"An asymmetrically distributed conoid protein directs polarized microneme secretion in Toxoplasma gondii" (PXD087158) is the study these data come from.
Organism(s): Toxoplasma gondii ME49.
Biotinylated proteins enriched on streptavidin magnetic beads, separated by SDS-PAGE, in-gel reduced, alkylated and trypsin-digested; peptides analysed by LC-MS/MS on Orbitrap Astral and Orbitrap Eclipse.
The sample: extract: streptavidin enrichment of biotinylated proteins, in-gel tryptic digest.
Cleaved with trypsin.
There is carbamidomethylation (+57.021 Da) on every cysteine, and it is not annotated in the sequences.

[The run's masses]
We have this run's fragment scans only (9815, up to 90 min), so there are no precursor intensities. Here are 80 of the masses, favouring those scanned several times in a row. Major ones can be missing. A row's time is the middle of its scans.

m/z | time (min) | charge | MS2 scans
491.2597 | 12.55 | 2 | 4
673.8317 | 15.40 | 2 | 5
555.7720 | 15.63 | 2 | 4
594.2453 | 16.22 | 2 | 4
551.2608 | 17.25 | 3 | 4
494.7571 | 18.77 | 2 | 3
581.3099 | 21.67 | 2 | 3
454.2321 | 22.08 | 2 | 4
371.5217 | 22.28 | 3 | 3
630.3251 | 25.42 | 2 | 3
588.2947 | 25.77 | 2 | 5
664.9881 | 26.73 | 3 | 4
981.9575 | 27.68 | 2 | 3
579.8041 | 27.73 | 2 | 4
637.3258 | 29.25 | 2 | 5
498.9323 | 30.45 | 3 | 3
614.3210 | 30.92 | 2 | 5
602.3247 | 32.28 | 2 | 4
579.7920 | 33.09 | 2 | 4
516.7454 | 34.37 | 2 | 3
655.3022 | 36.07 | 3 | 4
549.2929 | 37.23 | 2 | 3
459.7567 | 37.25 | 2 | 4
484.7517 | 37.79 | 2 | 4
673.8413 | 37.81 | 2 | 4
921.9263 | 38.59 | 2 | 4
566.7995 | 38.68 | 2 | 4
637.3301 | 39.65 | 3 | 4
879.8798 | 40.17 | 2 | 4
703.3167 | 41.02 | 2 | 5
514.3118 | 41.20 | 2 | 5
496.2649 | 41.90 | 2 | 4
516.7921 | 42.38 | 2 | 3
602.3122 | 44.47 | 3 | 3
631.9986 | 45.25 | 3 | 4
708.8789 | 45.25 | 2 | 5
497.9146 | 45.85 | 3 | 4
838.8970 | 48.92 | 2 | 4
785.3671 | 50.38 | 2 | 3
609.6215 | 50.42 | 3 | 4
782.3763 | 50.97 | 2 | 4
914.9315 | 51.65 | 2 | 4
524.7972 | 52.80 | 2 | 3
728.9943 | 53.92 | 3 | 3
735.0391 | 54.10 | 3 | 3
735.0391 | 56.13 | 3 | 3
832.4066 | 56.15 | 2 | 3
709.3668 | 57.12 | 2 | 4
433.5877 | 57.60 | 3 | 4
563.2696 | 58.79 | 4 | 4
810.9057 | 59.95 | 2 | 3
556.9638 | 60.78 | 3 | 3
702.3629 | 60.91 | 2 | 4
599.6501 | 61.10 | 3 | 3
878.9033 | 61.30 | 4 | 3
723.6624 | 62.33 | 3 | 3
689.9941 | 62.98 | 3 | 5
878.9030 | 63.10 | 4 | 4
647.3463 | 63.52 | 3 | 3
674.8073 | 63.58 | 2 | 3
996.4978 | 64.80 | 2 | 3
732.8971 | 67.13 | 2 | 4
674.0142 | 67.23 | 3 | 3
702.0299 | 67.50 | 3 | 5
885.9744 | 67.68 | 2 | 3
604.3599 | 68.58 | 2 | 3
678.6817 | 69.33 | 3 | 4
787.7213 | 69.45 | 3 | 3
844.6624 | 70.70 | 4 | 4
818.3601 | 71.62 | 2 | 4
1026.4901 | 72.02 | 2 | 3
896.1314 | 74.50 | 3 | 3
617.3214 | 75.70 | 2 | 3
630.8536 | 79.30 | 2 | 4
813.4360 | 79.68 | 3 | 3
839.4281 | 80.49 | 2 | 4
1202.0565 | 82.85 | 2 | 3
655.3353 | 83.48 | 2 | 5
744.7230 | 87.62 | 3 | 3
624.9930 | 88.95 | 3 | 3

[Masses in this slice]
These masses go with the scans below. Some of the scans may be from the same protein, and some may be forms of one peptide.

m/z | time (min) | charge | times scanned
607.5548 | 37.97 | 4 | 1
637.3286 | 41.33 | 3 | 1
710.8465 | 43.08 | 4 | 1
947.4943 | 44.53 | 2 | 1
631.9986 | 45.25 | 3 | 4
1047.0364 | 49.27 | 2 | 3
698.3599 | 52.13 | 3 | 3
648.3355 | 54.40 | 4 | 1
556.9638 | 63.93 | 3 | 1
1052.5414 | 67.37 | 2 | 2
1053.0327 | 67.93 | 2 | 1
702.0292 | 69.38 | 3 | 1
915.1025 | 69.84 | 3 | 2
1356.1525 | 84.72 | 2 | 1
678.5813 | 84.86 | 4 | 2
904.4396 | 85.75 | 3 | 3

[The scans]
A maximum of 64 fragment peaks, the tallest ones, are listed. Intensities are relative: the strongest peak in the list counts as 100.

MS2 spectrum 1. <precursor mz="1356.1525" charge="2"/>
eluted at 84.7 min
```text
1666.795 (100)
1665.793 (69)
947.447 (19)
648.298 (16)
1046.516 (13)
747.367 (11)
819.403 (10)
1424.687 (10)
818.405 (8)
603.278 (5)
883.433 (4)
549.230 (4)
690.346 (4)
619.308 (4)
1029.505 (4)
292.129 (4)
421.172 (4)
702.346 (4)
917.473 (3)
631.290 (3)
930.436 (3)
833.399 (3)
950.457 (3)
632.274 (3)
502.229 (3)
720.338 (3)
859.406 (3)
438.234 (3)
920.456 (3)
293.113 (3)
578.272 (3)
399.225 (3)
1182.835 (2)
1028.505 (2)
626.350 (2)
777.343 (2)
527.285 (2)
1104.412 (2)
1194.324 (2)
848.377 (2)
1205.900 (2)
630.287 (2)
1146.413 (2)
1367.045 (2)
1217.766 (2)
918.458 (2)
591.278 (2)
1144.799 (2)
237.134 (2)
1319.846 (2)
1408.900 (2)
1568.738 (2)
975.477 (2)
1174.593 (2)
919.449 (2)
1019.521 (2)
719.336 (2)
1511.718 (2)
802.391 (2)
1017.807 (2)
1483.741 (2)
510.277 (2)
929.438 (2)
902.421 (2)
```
Peak identities:
y5 578.272
y8 +MQL 950.457
y12 1424.687
y13 +S 1511.718
y14 +G 1568.738
y15 +P 1665.793
y15^2 833.399
b3 +GAY 292.129
b4 +E 421.172
b5 +Q 549.230
b6 +V 648.298
b7 +V 747.367
b8 +A 818.405
b9 +E 947.447
b10 +V 1046.516
b15 1483.741
y7-17 802.391
b6-18 630.287
b9-18 929.438
b10-18 1028.505
a9 919.449
internal YE 293.113
internal VVAE 399.225
internal PGSPV 438.234
y15 iso1 1666.795
Top hit: GAYEQVVAEVPGSPVFMMQLCTAAR [firm, 99%]
Protein: Acetyl-CoA carboxylase ACC1 (TGRH88_000360, A0A7J6KFZ0)

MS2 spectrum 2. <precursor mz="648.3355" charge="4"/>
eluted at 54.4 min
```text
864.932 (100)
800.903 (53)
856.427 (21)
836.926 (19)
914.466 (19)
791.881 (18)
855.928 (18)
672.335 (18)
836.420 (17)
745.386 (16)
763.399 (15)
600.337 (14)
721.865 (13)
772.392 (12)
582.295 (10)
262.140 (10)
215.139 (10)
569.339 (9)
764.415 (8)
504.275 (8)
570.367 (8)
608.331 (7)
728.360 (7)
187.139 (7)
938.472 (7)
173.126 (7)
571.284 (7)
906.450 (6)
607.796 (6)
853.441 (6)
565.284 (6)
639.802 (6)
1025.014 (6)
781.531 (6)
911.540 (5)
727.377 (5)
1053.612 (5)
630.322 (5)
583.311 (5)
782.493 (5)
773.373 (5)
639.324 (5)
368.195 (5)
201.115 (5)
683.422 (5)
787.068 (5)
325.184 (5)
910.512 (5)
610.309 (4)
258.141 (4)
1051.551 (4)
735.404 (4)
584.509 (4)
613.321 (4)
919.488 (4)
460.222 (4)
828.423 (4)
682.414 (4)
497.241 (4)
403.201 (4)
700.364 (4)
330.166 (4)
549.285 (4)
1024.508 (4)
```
Peak identities:
y2 +DK 262.140
y7 938.472
y8 +L 1051.551
y10^2 +EY 672.335
y11^2 +V 721.865
y12^2 +T 772.392
y13^2 +G 800.903
y14^2 +A 836.420
y15^2 +G 864.932
y16^2 +V 914.466
y18^2 +GY 1024.508
b2 +LT 215.139
b6 600.337
b7 +Y 763.399
b9 +VG 919.488
y15-18^2 855.928
y15-17^2 856.427
b3-18 325.184
b6-17 583.311
b7-18 745.386
a7 735.404
internal TVE 330.166
y14^2 iso1 836.926
y18^2 iso1 1025.014
Top hit: LTQSLGYVGAGTVEYLYNRKDDK [firm, 99%]
Protein: Acetyl-CoA carboxylase ACC1 (TGRH88_000360, A0A7J6KFZ0)

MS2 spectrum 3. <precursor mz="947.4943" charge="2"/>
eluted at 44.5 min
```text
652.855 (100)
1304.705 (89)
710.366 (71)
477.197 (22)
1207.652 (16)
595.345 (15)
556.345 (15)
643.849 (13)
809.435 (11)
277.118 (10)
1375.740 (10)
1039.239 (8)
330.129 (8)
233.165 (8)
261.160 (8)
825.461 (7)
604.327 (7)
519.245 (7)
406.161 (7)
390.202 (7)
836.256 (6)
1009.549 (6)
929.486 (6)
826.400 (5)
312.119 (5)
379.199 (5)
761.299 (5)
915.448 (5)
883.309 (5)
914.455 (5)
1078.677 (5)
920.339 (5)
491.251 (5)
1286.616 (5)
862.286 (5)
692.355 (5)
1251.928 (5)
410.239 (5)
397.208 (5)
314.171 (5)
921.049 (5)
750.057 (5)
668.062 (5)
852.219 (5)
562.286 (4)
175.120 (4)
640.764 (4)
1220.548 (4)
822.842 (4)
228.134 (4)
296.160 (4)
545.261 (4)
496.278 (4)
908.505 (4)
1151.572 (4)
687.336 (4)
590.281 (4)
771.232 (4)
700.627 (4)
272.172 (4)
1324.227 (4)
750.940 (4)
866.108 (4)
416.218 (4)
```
Peak identities:
y3 +TMK 379.199
y6 +PPH 710.366
y7 +V 809.435
y8 +V 908.505
y9 +T 1009.549
y11 +PT 1207.652
y11^2 604.327
y12 +P 1304.705
y12^2 652.855
y13 +A 1375.740
b2 +IF 261.160
b3 +E 390.202
b4 +E 519.245
b5 +A 590.281
b6 +P 687.336
y6-18 692.355
y9-18^2 496.278
y12-18^2 643.849
a2 233.165
a4 491.251
a5 562.286
internal FE 277.118
internal PPT 296.160
internal EEA-18 312.119
internal EEA 330.129
internal PPTT 397.208
internal FEE 406.161
internal FEEA 477.197
internal PPTTVV 595.345
Top hit: IFEEAPPTTVVPPHTMK [firm, 99%]
Protein: Acetyl-CoA carboxylase ACC1 (TGRH88_000360, A0A7J6KFZ0)

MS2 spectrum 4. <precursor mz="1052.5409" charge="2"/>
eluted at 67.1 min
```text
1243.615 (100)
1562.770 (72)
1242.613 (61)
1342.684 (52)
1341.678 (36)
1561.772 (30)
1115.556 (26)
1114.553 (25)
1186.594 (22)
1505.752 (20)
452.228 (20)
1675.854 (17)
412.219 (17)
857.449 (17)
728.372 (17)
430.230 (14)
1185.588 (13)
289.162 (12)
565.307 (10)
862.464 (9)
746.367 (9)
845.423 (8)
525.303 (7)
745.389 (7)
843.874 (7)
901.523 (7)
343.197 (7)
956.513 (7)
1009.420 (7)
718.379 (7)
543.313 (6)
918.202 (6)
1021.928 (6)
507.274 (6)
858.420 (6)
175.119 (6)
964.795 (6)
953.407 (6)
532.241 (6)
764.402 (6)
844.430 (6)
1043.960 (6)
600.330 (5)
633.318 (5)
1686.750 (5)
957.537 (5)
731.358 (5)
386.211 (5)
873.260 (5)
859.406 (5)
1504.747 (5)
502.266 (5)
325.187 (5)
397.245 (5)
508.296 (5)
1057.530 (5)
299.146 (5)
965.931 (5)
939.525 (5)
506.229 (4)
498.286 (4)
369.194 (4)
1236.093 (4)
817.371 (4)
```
Compared with scan 2, this peptide measures about 486.25 Da lighter. The peaks in common include that scan's b6. Shifted by that mass: scan 2's y7 to 452.228 (y3 here), y8 to 565.307 (y4 here).
Peak identities:
y1 +R 175.119
y2 +N 289.162
y3 +Y 452.228
y4 +L 565.307
y5 +Y 728.372
y8 +TVE 1057.530
y9 +G 1114.553
y10 +A 1185.588
y11 +G 1242.613
y12 +V 1341.678
y13 +Y 1504.747
y14 +G 1561.772
b3 +LTQ 343.197
b4 +S 430.230
b5 +L 543.313
b6 +G 600.330
b8 +YV 862.464
b3-18 325.187
b4-18 412.219
b5-18 525.303
b7-18 745.389
b7-17 746.367
y9 iso1 1115.556
y12 iso1 1342.684
Top hit: LTQSLGYVGAGTVEYLYNR [firm, 99%]
Protein: Acetyl-CoA carboxylase ACC1 (TGRH88_000360, A0A7J6KFZ0)

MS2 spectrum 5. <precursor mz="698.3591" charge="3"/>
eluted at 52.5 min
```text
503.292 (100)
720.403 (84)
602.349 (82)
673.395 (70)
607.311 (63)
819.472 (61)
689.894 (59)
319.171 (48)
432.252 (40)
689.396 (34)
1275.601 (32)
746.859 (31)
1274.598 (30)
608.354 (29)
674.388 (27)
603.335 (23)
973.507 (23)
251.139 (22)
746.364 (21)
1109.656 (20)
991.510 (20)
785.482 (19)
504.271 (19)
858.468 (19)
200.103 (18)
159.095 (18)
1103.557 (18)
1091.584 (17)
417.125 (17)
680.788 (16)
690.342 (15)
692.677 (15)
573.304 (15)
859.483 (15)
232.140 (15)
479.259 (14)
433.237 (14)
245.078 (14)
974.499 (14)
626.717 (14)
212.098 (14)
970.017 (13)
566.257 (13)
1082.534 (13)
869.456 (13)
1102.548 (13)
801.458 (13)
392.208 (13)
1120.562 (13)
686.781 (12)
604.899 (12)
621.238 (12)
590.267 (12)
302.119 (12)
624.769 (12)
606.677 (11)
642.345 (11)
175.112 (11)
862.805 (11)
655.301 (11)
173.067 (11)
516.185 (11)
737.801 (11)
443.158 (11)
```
Peak identities:
y2 +GR 232.140
y3 +S 319.171
y4 +L 432.252
y5 +A 503.292
y7 +AV 673.395
y8 +Q 801.458
y9 +G 858.468
y10 +D 973.507
y11 +E 1102.548
y13 +GD 1274.598
b4 479.259
b5 +Q 607.311
b6 +I 720.403
b7 +V 819.472
b9 +GD 991.510
b10 +E 1120.562
b14^2 746.364
b9-17 974.499
b12-17 1275.601
prec-17^3 692.677
internal QA 200.103
internal DE 245.078
internal GDED 417.125
b14^2 iso1 746.859
y11 iso1 1103.557
Top hit: HIEVQIVGDEDGQAVALSGR [firm, 99%]
Protein: Acetyl-CoA carboxylase ACC1 (TGRH88_000360, A0A7J6KFZ0)

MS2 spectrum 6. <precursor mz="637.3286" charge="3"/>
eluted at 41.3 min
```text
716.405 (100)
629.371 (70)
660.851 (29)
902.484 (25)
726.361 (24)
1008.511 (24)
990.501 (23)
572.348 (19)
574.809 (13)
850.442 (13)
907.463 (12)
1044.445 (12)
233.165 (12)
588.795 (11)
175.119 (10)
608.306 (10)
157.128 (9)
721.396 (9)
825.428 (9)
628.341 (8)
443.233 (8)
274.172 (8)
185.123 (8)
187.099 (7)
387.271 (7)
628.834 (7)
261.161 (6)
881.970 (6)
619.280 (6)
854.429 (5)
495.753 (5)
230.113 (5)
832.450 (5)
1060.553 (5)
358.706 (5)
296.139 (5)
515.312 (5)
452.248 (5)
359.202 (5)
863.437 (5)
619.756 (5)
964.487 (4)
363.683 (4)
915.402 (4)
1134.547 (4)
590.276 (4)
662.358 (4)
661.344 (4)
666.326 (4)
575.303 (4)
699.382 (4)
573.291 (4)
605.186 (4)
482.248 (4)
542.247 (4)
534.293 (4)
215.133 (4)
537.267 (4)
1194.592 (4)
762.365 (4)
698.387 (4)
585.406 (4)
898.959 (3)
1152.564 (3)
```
Relative to scan 3, this peptide measures about 15.99 Da heavier. Recurring here: that scan's b2 and b5. Shifted by that mass, divided by the ion's charge: scan 3's y6 to 726.361, y7 to 825.428, y12^2 to 660.851.
Peak identities:
y6 726.361
y6^2 363.683
y7 +V 825.428
y12^2 660.851
y16^2 898.959
b2 +IF 261.161
b5 +EEA 590.276
y6-64 662.358
y8-17 907.463
y9-17 1008.511
a2 233.165
Top hit: IFEEAPPTTVVPPHTM(ox)K [good, 90%]
Protein: Acetyl-CoA carboxylase ACC1 (TGRH88_000360, A0A7J6KFZ0)
Looks chimeric with: LATGHQLEGTWSGGQLVR, 3+, precursor 637.34. Ions: y1 175.119, y3 387.271, y5 572.348, y6 629.371, y7 716.405, b7 721.396, b8 850.442, y8 902.484, y10 1060.553, b11 1194.592

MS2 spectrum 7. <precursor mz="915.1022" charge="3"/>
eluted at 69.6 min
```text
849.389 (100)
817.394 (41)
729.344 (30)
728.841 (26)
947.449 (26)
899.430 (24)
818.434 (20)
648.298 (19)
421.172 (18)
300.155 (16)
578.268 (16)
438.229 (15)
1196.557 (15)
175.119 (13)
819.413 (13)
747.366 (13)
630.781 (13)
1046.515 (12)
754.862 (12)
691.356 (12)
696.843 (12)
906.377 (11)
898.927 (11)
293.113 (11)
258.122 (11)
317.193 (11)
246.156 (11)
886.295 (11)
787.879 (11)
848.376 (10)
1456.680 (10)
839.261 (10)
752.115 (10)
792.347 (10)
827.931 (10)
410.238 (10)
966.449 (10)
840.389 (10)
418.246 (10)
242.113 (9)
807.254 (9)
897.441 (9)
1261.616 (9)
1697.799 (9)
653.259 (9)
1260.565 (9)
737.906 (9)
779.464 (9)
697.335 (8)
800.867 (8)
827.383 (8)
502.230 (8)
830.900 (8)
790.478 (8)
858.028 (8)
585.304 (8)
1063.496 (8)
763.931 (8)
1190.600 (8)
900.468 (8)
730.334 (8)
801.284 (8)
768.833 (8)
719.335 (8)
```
Compared with scan 1, the neutral mass is about 31.99 Da heavier. The peaks in common include that scan's b4, b6, b7, b9, b10 and y5. Moved by the same mass, divided by the ion's charge: scan 1's y12 to 1456.680, y15^2 to 849.389.
Peak identities:
y1 +R 175.119
y2 +A 246.156
y3 +A 317.193
y4 +T 418.246
y5 +C 578.268
y6 +L 691.356
y7 +Q 819.413
y8 +M(ox) 966.449
y10 +FM(ox) 1260.565
y10^2 630.781
y12 +PV 1456.680
y12^2 728.841
y14^2 +GS 800.867
y15^2 +P 849.389
y16^2 +V 898.927
b4 421.172
b6 +QV 648.298
b7 +V 747.366
b9 +AE 947.449
b10 +V 1046.515
y10-64 1196.557
y12-64^2 696.843
y14-17^2 792.347
y15-64^2 817.394
y15-18^2 840.389
b7-17 730.334
internal PGS 242.113
internal YE 293.113
internal VAE 300.155
internal PGSPVF 585.304
y12^2 iso1 729.344
y16^2 iso1 899.430
Top hit: GAYEQVVAEVPGSPVFM(ox)M(ox)QLCTAAR [firm, 98%]
Protein: Acetyl-CoA carboxylase ACC1 (TGRH88_000360, A0A7J6KFZ0)

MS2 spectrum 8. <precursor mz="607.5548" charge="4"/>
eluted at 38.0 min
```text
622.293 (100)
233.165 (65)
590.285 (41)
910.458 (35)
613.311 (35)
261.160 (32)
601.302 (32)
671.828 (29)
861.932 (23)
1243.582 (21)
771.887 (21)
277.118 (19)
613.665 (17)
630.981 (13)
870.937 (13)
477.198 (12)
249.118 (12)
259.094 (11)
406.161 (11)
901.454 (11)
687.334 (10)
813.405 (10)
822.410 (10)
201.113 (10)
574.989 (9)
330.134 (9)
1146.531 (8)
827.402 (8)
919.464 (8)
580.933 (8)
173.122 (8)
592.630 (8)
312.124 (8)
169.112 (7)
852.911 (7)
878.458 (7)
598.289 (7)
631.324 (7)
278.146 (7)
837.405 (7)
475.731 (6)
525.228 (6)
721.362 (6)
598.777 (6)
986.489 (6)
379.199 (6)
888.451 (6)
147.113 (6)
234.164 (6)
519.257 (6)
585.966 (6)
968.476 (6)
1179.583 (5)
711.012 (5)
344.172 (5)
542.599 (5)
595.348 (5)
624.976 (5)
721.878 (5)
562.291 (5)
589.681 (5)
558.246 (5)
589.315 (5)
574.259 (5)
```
Compared with scan 6, this peptide measures about 517.23 Da heavier. The peaks in common include that scan's b2 and b5. Moved by the same mass, divided by the ion's charge: scan 6's y6 to 1243.582 (y10 here), y6^2 to 622.293 (y10^2 here), y12^2 to 919.464 (y16^2 here).
Peak identities:
y1 +K 147.113
y9 1146.531
y10 +P 1243.582
y10^2 622.293
y11^2 +V 671.828
y12^2 +V 721.362
y13^2 +T 771.887
y14^2 +T 822.410
y15^2 +P 870.937
y16^2 +P 919.464
y16^3 613.311
b2 +IF 261.160
b5 +EEA 590.285
b6 +P 687.334
b9 +PTT 986.489
y3-17 406.161
y10-64 1179.583
y14-18^2 813.405
y15-18^2 861.932
y16-18^2 910.458
b9-18 968.476
a2 233.165
a5 562.291
internal EE 259.094
internal FE 277.118
internal FEEA 477.198
internal PPTTVV 595.348
Top hit: IFEEAPPTTVVPPHTMKEM(ox)EK [fair, 65%] or IFEEAPPTTVVPPHTM(ox)KEMEK [speculative, 30%]
These differ only in where the modification sits.
Protein: Acetyl-CoA carboxylase ACC1 (TGRH88_000360, A0A7J6KFZ0)

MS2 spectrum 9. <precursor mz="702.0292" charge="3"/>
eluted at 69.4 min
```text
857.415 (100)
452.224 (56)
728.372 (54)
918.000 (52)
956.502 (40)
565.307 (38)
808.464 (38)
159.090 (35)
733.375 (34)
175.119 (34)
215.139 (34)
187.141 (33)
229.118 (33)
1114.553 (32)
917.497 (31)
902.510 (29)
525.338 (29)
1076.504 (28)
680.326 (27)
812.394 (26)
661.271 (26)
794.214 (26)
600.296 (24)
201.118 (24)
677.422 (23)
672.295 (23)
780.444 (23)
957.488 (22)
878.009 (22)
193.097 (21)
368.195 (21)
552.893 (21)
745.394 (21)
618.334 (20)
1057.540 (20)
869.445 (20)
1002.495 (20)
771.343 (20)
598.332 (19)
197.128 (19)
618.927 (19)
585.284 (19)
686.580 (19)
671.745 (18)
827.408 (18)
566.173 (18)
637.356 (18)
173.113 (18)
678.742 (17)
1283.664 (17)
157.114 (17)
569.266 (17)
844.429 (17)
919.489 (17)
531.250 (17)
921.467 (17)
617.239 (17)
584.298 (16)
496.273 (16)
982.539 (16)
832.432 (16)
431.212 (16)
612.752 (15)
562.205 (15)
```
Same neutral mass as scan 4, in a different charge state, but 2 min later. Recurring here: scan 4's y1, y3, y4, y5, y8 and y9.
Peak identities:
y1 +R 175.119
y3 +YN 452.224
y4 +L 565.307
y5 +Y 728.372
y6 +E 857.415
y8 +TV 1057.540
y9 +G 1114.553
b2 +LT 215.139
b9 919.489
y10-18^2 584.298
b2-18 197.128
b7-18 745.394
Top hit: LTQSLGYVGAGTVEYLYNR [firm, 99%]
Protein: Acetyl-CoA carboxylase ACC1 (TGRH88_000360, A0A7J6KFZ0)

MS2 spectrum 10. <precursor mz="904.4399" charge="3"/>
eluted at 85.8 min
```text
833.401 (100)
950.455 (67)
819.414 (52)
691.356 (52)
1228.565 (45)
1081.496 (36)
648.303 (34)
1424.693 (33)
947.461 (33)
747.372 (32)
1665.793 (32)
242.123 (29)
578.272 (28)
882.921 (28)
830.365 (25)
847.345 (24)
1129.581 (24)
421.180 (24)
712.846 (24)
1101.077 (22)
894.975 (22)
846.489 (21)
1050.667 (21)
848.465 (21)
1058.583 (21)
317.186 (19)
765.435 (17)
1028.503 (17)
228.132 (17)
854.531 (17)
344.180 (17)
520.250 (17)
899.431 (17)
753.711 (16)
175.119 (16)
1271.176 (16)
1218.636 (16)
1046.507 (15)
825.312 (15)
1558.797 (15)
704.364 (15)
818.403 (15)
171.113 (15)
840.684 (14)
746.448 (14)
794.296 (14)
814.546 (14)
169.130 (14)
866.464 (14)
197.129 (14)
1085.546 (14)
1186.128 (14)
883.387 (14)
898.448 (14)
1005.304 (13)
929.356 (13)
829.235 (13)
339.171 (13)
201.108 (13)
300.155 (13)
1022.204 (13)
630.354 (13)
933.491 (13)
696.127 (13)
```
Same neutral mass as scan 1, at another charge. Recurring here: scan 1's b7, b8, b10, y5, y8, y12, y15 and y15^2.
Peak identities:
y1 +R 175.119
y5 578.272
y6 +L 691.356
y7 +Q 819.414
y8 +M 950.455
y9 +M 1081.496
y10 +F 1228.565
y12 +PV 1424.693
y12^2 712.846
y15 +PGS 1665.793
y15^2 833.401
b6 648.303
b7 +V 747.372
b8 +A 818.403
b10 +EV 1046.507
b10-18 1028.503
internal VA 171.113
internal VP 197.129
internal VAE 300.155
Top hit: GAYEQVVAEVPGSPVFMMQLCTAAR [firm, 99%]
Protein: Acetyl-CoA carboxylase ACC1 (TGRH88_000360, A0A7J6KFZ0)

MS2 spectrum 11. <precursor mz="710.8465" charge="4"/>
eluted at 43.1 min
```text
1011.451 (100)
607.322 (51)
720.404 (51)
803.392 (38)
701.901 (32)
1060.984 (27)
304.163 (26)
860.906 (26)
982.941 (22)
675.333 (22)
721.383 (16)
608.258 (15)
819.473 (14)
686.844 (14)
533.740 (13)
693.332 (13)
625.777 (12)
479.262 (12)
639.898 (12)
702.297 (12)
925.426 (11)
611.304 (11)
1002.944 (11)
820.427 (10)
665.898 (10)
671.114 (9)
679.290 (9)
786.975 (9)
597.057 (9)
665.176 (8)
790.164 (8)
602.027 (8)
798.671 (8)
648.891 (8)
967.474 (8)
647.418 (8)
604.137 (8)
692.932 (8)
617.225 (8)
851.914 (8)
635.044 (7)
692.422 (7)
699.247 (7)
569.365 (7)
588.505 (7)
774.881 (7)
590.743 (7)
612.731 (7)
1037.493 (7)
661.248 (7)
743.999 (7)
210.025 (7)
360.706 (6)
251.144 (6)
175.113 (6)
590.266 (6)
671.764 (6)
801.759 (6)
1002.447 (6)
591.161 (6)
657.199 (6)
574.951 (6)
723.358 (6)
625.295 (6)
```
Compared with scan 5, the neutral mass is about 747.30 Da heavier. The peaks in common include scan 5's b4, b5, b6 and b7.
Peak identities:
y9^2 533.740
y12^2 +VAL 675.333
y14^2 +QA 774.881
y15^2 +G 803.392
y16^2 +D 860.906
y17^2 +E 925.426
y18^2 +D 982.941
y19^2 +G 1011.451
y20^2 +V 1060.984
b4 479.262
b5 +Q 607.322
b5^2 304.163
b6 +I 720.404
b6^2 360.706
b7 +V 819.473
y19-18^2 1002.447
y19-17^2 1002.944
Top hit: HIEVQIVGDEDGQAVALSGRDCSTQR [good, 90%]
Protein: Acetyl-CoA carboxylase ACC1 (TGRH88_000360, A0A7J6KFZ0)

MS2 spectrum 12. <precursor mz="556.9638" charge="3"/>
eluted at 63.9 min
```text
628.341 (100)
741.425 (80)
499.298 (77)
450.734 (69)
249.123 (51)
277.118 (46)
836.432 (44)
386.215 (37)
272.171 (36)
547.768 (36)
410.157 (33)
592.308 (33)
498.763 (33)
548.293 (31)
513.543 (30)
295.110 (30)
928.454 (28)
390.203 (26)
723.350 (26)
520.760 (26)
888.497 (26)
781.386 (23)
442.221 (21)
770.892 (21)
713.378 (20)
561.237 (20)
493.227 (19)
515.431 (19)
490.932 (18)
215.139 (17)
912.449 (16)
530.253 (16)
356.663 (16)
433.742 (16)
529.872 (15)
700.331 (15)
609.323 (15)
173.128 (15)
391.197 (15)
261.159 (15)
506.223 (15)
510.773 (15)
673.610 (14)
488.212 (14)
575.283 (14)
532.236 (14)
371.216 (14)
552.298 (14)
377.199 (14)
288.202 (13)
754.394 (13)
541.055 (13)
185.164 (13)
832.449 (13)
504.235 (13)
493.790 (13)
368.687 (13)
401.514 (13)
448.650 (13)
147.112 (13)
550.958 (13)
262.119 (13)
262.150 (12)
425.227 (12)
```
Peak identities:
y2 +PR 272.171
y3 +N 386.215
y4 +L 499.298
y5 +E 628.341
y6 +L 741.425
y6^2 371.216
y7 +F 888.497
y11^2 713.378
y12^2 +D 770.892
b6 781.386
b6^2 391.197
b7 +F 928.454
prec-18^3 550.958
internal FLE 390.203
internal DDKF 506.223
Top hit: KDDKFFFLELNPR [firm, 99%]
Protein: Acetyl-CoA carboxylase ACC1 (TGRH88_000360, A0A7J6KFZ0)

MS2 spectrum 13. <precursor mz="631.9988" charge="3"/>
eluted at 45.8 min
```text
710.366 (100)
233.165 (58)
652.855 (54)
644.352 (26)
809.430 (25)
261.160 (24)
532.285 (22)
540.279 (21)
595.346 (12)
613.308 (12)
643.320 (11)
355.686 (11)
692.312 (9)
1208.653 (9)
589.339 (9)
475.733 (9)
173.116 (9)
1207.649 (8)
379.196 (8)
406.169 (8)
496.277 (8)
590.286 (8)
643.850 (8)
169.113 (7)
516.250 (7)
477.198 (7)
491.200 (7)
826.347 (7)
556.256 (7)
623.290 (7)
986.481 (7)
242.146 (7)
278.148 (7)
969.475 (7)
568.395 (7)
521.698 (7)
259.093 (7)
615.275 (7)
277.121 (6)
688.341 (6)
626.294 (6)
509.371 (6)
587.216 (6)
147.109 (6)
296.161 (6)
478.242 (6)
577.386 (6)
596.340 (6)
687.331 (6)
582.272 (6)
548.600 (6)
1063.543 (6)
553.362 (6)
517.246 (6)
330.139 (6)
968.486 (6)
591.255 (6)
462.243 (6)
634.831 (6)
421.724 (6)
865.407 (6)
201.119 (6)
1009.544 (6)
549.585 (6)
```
The same neutral mass as scan 3, in a different charge state. Shared peaks include that scan's b5, b6, y3, y6, y7, y9, y11 and y12^2.
Peak identities:
y3 +TMK 379.196
y4 +H 516.250
y5 +P 613.308
y6 +P 710.366
y6^2 355.686
y7 +V 809.430
y9 +TV 1009.544
y11 +PT 1207.649
y12^2 +P 652.855
b2 +IF 261.160
b5 +EEA 590.286
b6 +P 687.331
b9 +PTT 986.481
y9-18^2 496.277
y12-18^2 643.850
y12-17^2 644.352
b9-18 968.486
a2 233.165
internal EE 259.093
internal PPT-18 278.148
internal PPT 296.161
internal FEEA 477.198
internal PPTTVV 595.346
y11 iso1 1208.653
Top hit: IFEEAPPTTVVPPHTMK [firm, 99%]
Protein: Acetyl-CoA carboxylase ACC1 (TGRH88_000360, A0A7J6KFZ0)

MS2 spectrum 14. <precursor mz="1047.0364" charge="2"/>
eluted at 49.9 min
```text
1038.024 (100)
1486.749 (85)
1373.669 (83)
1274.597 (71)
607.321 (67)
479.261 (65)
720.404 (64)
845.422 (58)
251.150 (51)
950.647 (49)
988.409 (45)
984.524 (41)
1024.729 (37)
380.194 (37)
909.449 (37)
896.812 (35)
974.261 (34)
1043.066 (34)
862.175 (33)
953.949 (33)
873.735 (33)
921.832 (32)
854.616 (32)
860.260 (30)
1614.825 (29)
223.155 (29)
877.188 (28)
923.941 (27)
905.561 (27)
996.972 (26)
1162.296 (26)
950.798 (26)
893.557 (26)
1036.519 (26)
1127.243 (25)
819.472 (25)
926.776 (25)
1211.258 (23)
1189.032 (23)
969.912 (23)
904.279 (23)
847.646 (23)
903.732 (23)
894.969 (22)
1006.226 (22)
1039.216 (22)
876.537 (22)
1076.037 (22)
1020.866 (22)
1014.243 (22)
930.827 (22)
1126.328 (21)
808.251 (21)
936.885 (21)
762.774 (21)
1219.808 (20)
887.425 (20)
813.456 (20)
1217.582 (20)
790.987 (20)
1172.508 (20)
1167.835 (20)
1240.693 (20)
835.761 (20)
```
The same neutral mass as scan 5, in a different charge state, but 3 min earlier. Recurring here: scan 5's b4, b5, b6, b7 and y13.
Peak identities:
y12 1217.582
y13 +G 1274.597
y14 +V 1373.669
y15 +I 1486.749
b2 +HI 251.150
b3 +E 380.194
b4 +V 479.261
b5 +Q 607.321
b6 +I 720.404
b7 +V 819.472
a2 223.155
prec-18^2 1038.024
Top hit: HIEVQIVGDEDGQAVALSGR [good, 90%]
Protein: Acetyl-CoA carboxylase ACC1 (TGRH88_000360, A0A7J6KFZ0)

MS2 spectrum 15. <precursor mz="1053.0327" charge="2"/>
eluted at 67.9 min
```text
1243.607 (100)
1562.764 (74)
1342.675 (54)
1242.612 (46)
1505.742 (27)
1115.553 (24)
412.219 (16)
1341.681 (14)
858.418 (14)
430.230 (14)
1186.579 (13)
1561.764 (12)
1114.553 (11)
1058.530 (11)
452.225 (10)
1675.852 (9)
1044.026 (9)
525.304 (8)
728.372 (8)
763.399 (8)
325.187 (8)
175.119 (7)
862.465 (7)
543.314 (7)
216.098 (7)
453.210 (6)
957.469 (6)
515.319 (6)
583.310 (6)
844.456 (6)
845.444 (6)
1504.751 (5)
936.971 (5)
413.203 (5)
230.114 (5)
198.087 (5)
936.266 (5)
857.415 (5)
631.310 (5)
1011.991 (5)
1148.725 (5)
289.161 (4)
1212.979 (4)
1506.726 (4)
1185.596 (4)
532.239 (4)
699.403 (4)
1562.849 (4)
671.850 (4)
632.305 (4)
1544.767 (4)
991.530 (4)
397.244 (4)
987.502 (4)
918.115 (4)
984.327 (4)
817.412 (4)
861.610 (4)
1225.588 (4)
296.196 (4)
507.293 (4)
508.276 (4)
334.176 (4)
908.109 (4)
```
Peak identities: -
Top hit: no peptide assigned

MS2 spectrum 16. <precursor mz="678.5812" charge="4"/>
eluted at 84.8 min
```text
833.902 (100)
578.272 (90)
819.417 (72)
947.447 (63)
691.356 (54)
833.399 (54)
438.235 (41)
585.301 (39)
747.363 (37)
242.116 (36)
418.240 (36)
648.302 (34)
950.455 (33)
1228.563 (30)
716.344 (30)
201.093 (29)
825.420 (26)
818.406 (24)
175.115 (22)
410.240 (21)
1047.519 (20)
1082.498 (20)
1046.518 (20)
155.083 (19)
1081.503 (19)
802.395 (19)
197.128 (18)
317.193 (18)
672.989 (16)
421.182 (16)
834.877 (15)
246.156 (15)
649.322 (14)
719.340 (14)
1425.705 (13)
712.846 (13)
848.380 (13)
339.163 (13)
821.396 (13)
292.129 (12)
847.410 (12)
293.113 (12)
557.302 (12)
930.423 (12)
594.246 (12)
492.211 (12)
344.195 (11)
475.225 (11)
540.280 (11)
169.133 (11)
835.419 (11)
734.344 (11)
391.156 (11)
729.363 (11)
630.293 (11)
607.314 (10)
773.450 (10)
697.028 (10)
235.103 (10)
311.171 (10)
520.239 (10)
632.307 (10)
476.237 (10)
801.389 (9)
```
The same neutral mass as scan 10, at another charge. The peaks in common include scan 10's y5, y6, y7, y8, y9, y10, y12^2 and y15^2.
Peak identities:
y2 +AR 246.156
y3 +A 317.193
y4 +T 418.240
y5 +C 578.272
y6 +L 691.356
y7 +Q 819.417
y8 +M 950.455
y9 +M 1081.503
y10 +F 1228.563
y12^2 +PV 712.846
y15^2 +PGS 833.399
b3 +GAY 292.129
b6 +EQV 648.302
b7 +V 747.363
b8 +A 818.406
b9 +E 947.447
b10 +V 1046.518
y7-17 802.395
b6-18 630.293
b7-18 729.363
b9-17 930.423
internal PG 155.083
internal VP-28 169.133
internal VP 197.128
internal PGS 242.116
internal YE 293.113
internal PVF 344.195
internal PGSPV 438.235
internal AYEQ 492.211
internal YEQV 520.239
internal PGSPVF 585.301
y15^2 iso1 833.902
b10 iso1 1047.519
y9 iso1 1082.498
Top hit: GAYEQVVAEVPGSPVFMMQLCTAAR [firm, 99%]
Protein: Acetyl-CoA carboxylase ACC1 (TGRH88_000360, A0A7J6KFZ0)

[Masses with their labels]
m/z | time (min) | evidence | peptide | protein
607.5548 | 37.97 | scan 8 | IFEEAPPTTVVPPHTMKEM(ox)EK (site uncertain) | Acetyl-CoA carboxylase ACC1 (A0A7J6KFZ0)
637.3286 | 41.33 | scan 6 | IFEEAPPTTVVPPHTM(ox)K | Acetyl-CoA carboxylase ACC1 (A0A7J6KFZ0)
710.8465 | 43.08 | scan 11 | HIEVQIVGDEDGQAVALSGRDCSTQR | Acetyl-CoA carboxylase ACC1 (A0A7J6KFZ0)
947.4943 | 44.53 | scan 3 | IFEEAPPTTVVPPHTMK | Acetyl-CoA carboxylase ACC1 (A0A7J6KFZ0)
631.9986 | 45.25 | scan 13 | IFEEAPPTTVVPPHTMK | Acetyl-CoA carboxylase ACC1 (A0A7J6KFZ0)
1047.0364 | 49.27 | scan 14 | HIEVQIVGDEDGQAVALSGR | Acetyl-CoA carboxylase ACC1 (A0A7J6KFZ0)
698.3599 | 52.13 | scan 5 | HIEVQIVGDEDGQAVALSGR | Acetyl-CoA carboxylase ACC1 (A0A7J6KFZ0)
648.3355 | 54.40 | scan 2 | LTQSLGYVGAGTVEYLYNRKDDK | Acetyl-CoA carboxylase ACC1 (A0A7J6KFZ0)
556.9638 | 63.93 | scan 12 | KDDKFFFLELNPR | Acetyl-CoA carboxylase ACC1 (A0A7J6KFZ0)
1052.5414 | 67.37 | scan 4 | LTQSLGYVGAGTVEYLYNR | Acetyl-CoA carboxylase ACC1 (A0A7J6KFZ0)
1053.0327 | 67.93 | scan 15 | unknown | -
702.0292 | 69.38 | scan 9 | LTQSLGYVGAGTVEYLYNR | Acetyl-CoA carboxylase ACC1 (A0A7J6KFZ0)
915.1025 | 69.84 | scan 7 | GAYEQVVAEVPGSPVFM(ox)M(ox)QLCTAAR | Acetyl-CoA carboxylase ACC1 (A0A7J6KFZ0)
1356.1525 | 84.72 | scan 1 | GAYEQVVAEVPGSPVFMMQLCTAAR | Acetyl-CoA carboxylase ACC1 (A0A7J6KFZ0)
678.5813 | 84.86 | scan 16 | GAYEQVVAEVPGSPVFMMQLCTAAR | Acetyl-CoA carboxylase ACC1 (A0A7J6KFZ0)
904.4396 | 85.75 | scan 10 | GAYEQVVAEVPGSPVFMMQLCTAAR | Acetyl-CoA carboxylase ACC1 (A0A7J6KFZ0)

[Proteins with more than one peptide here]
- Scans 1, 2, 3, 4, 5, 6, 7, 8, 9, 10, 11, 12, 13, 14 and 16: 8 peptides of Acetyl-CoA carboxylase ACC1 (TGRH88_000360, A0A7J6KFZ0). These scans cover residues 534-584, 589-609 and 614-645 of its 2600 residues.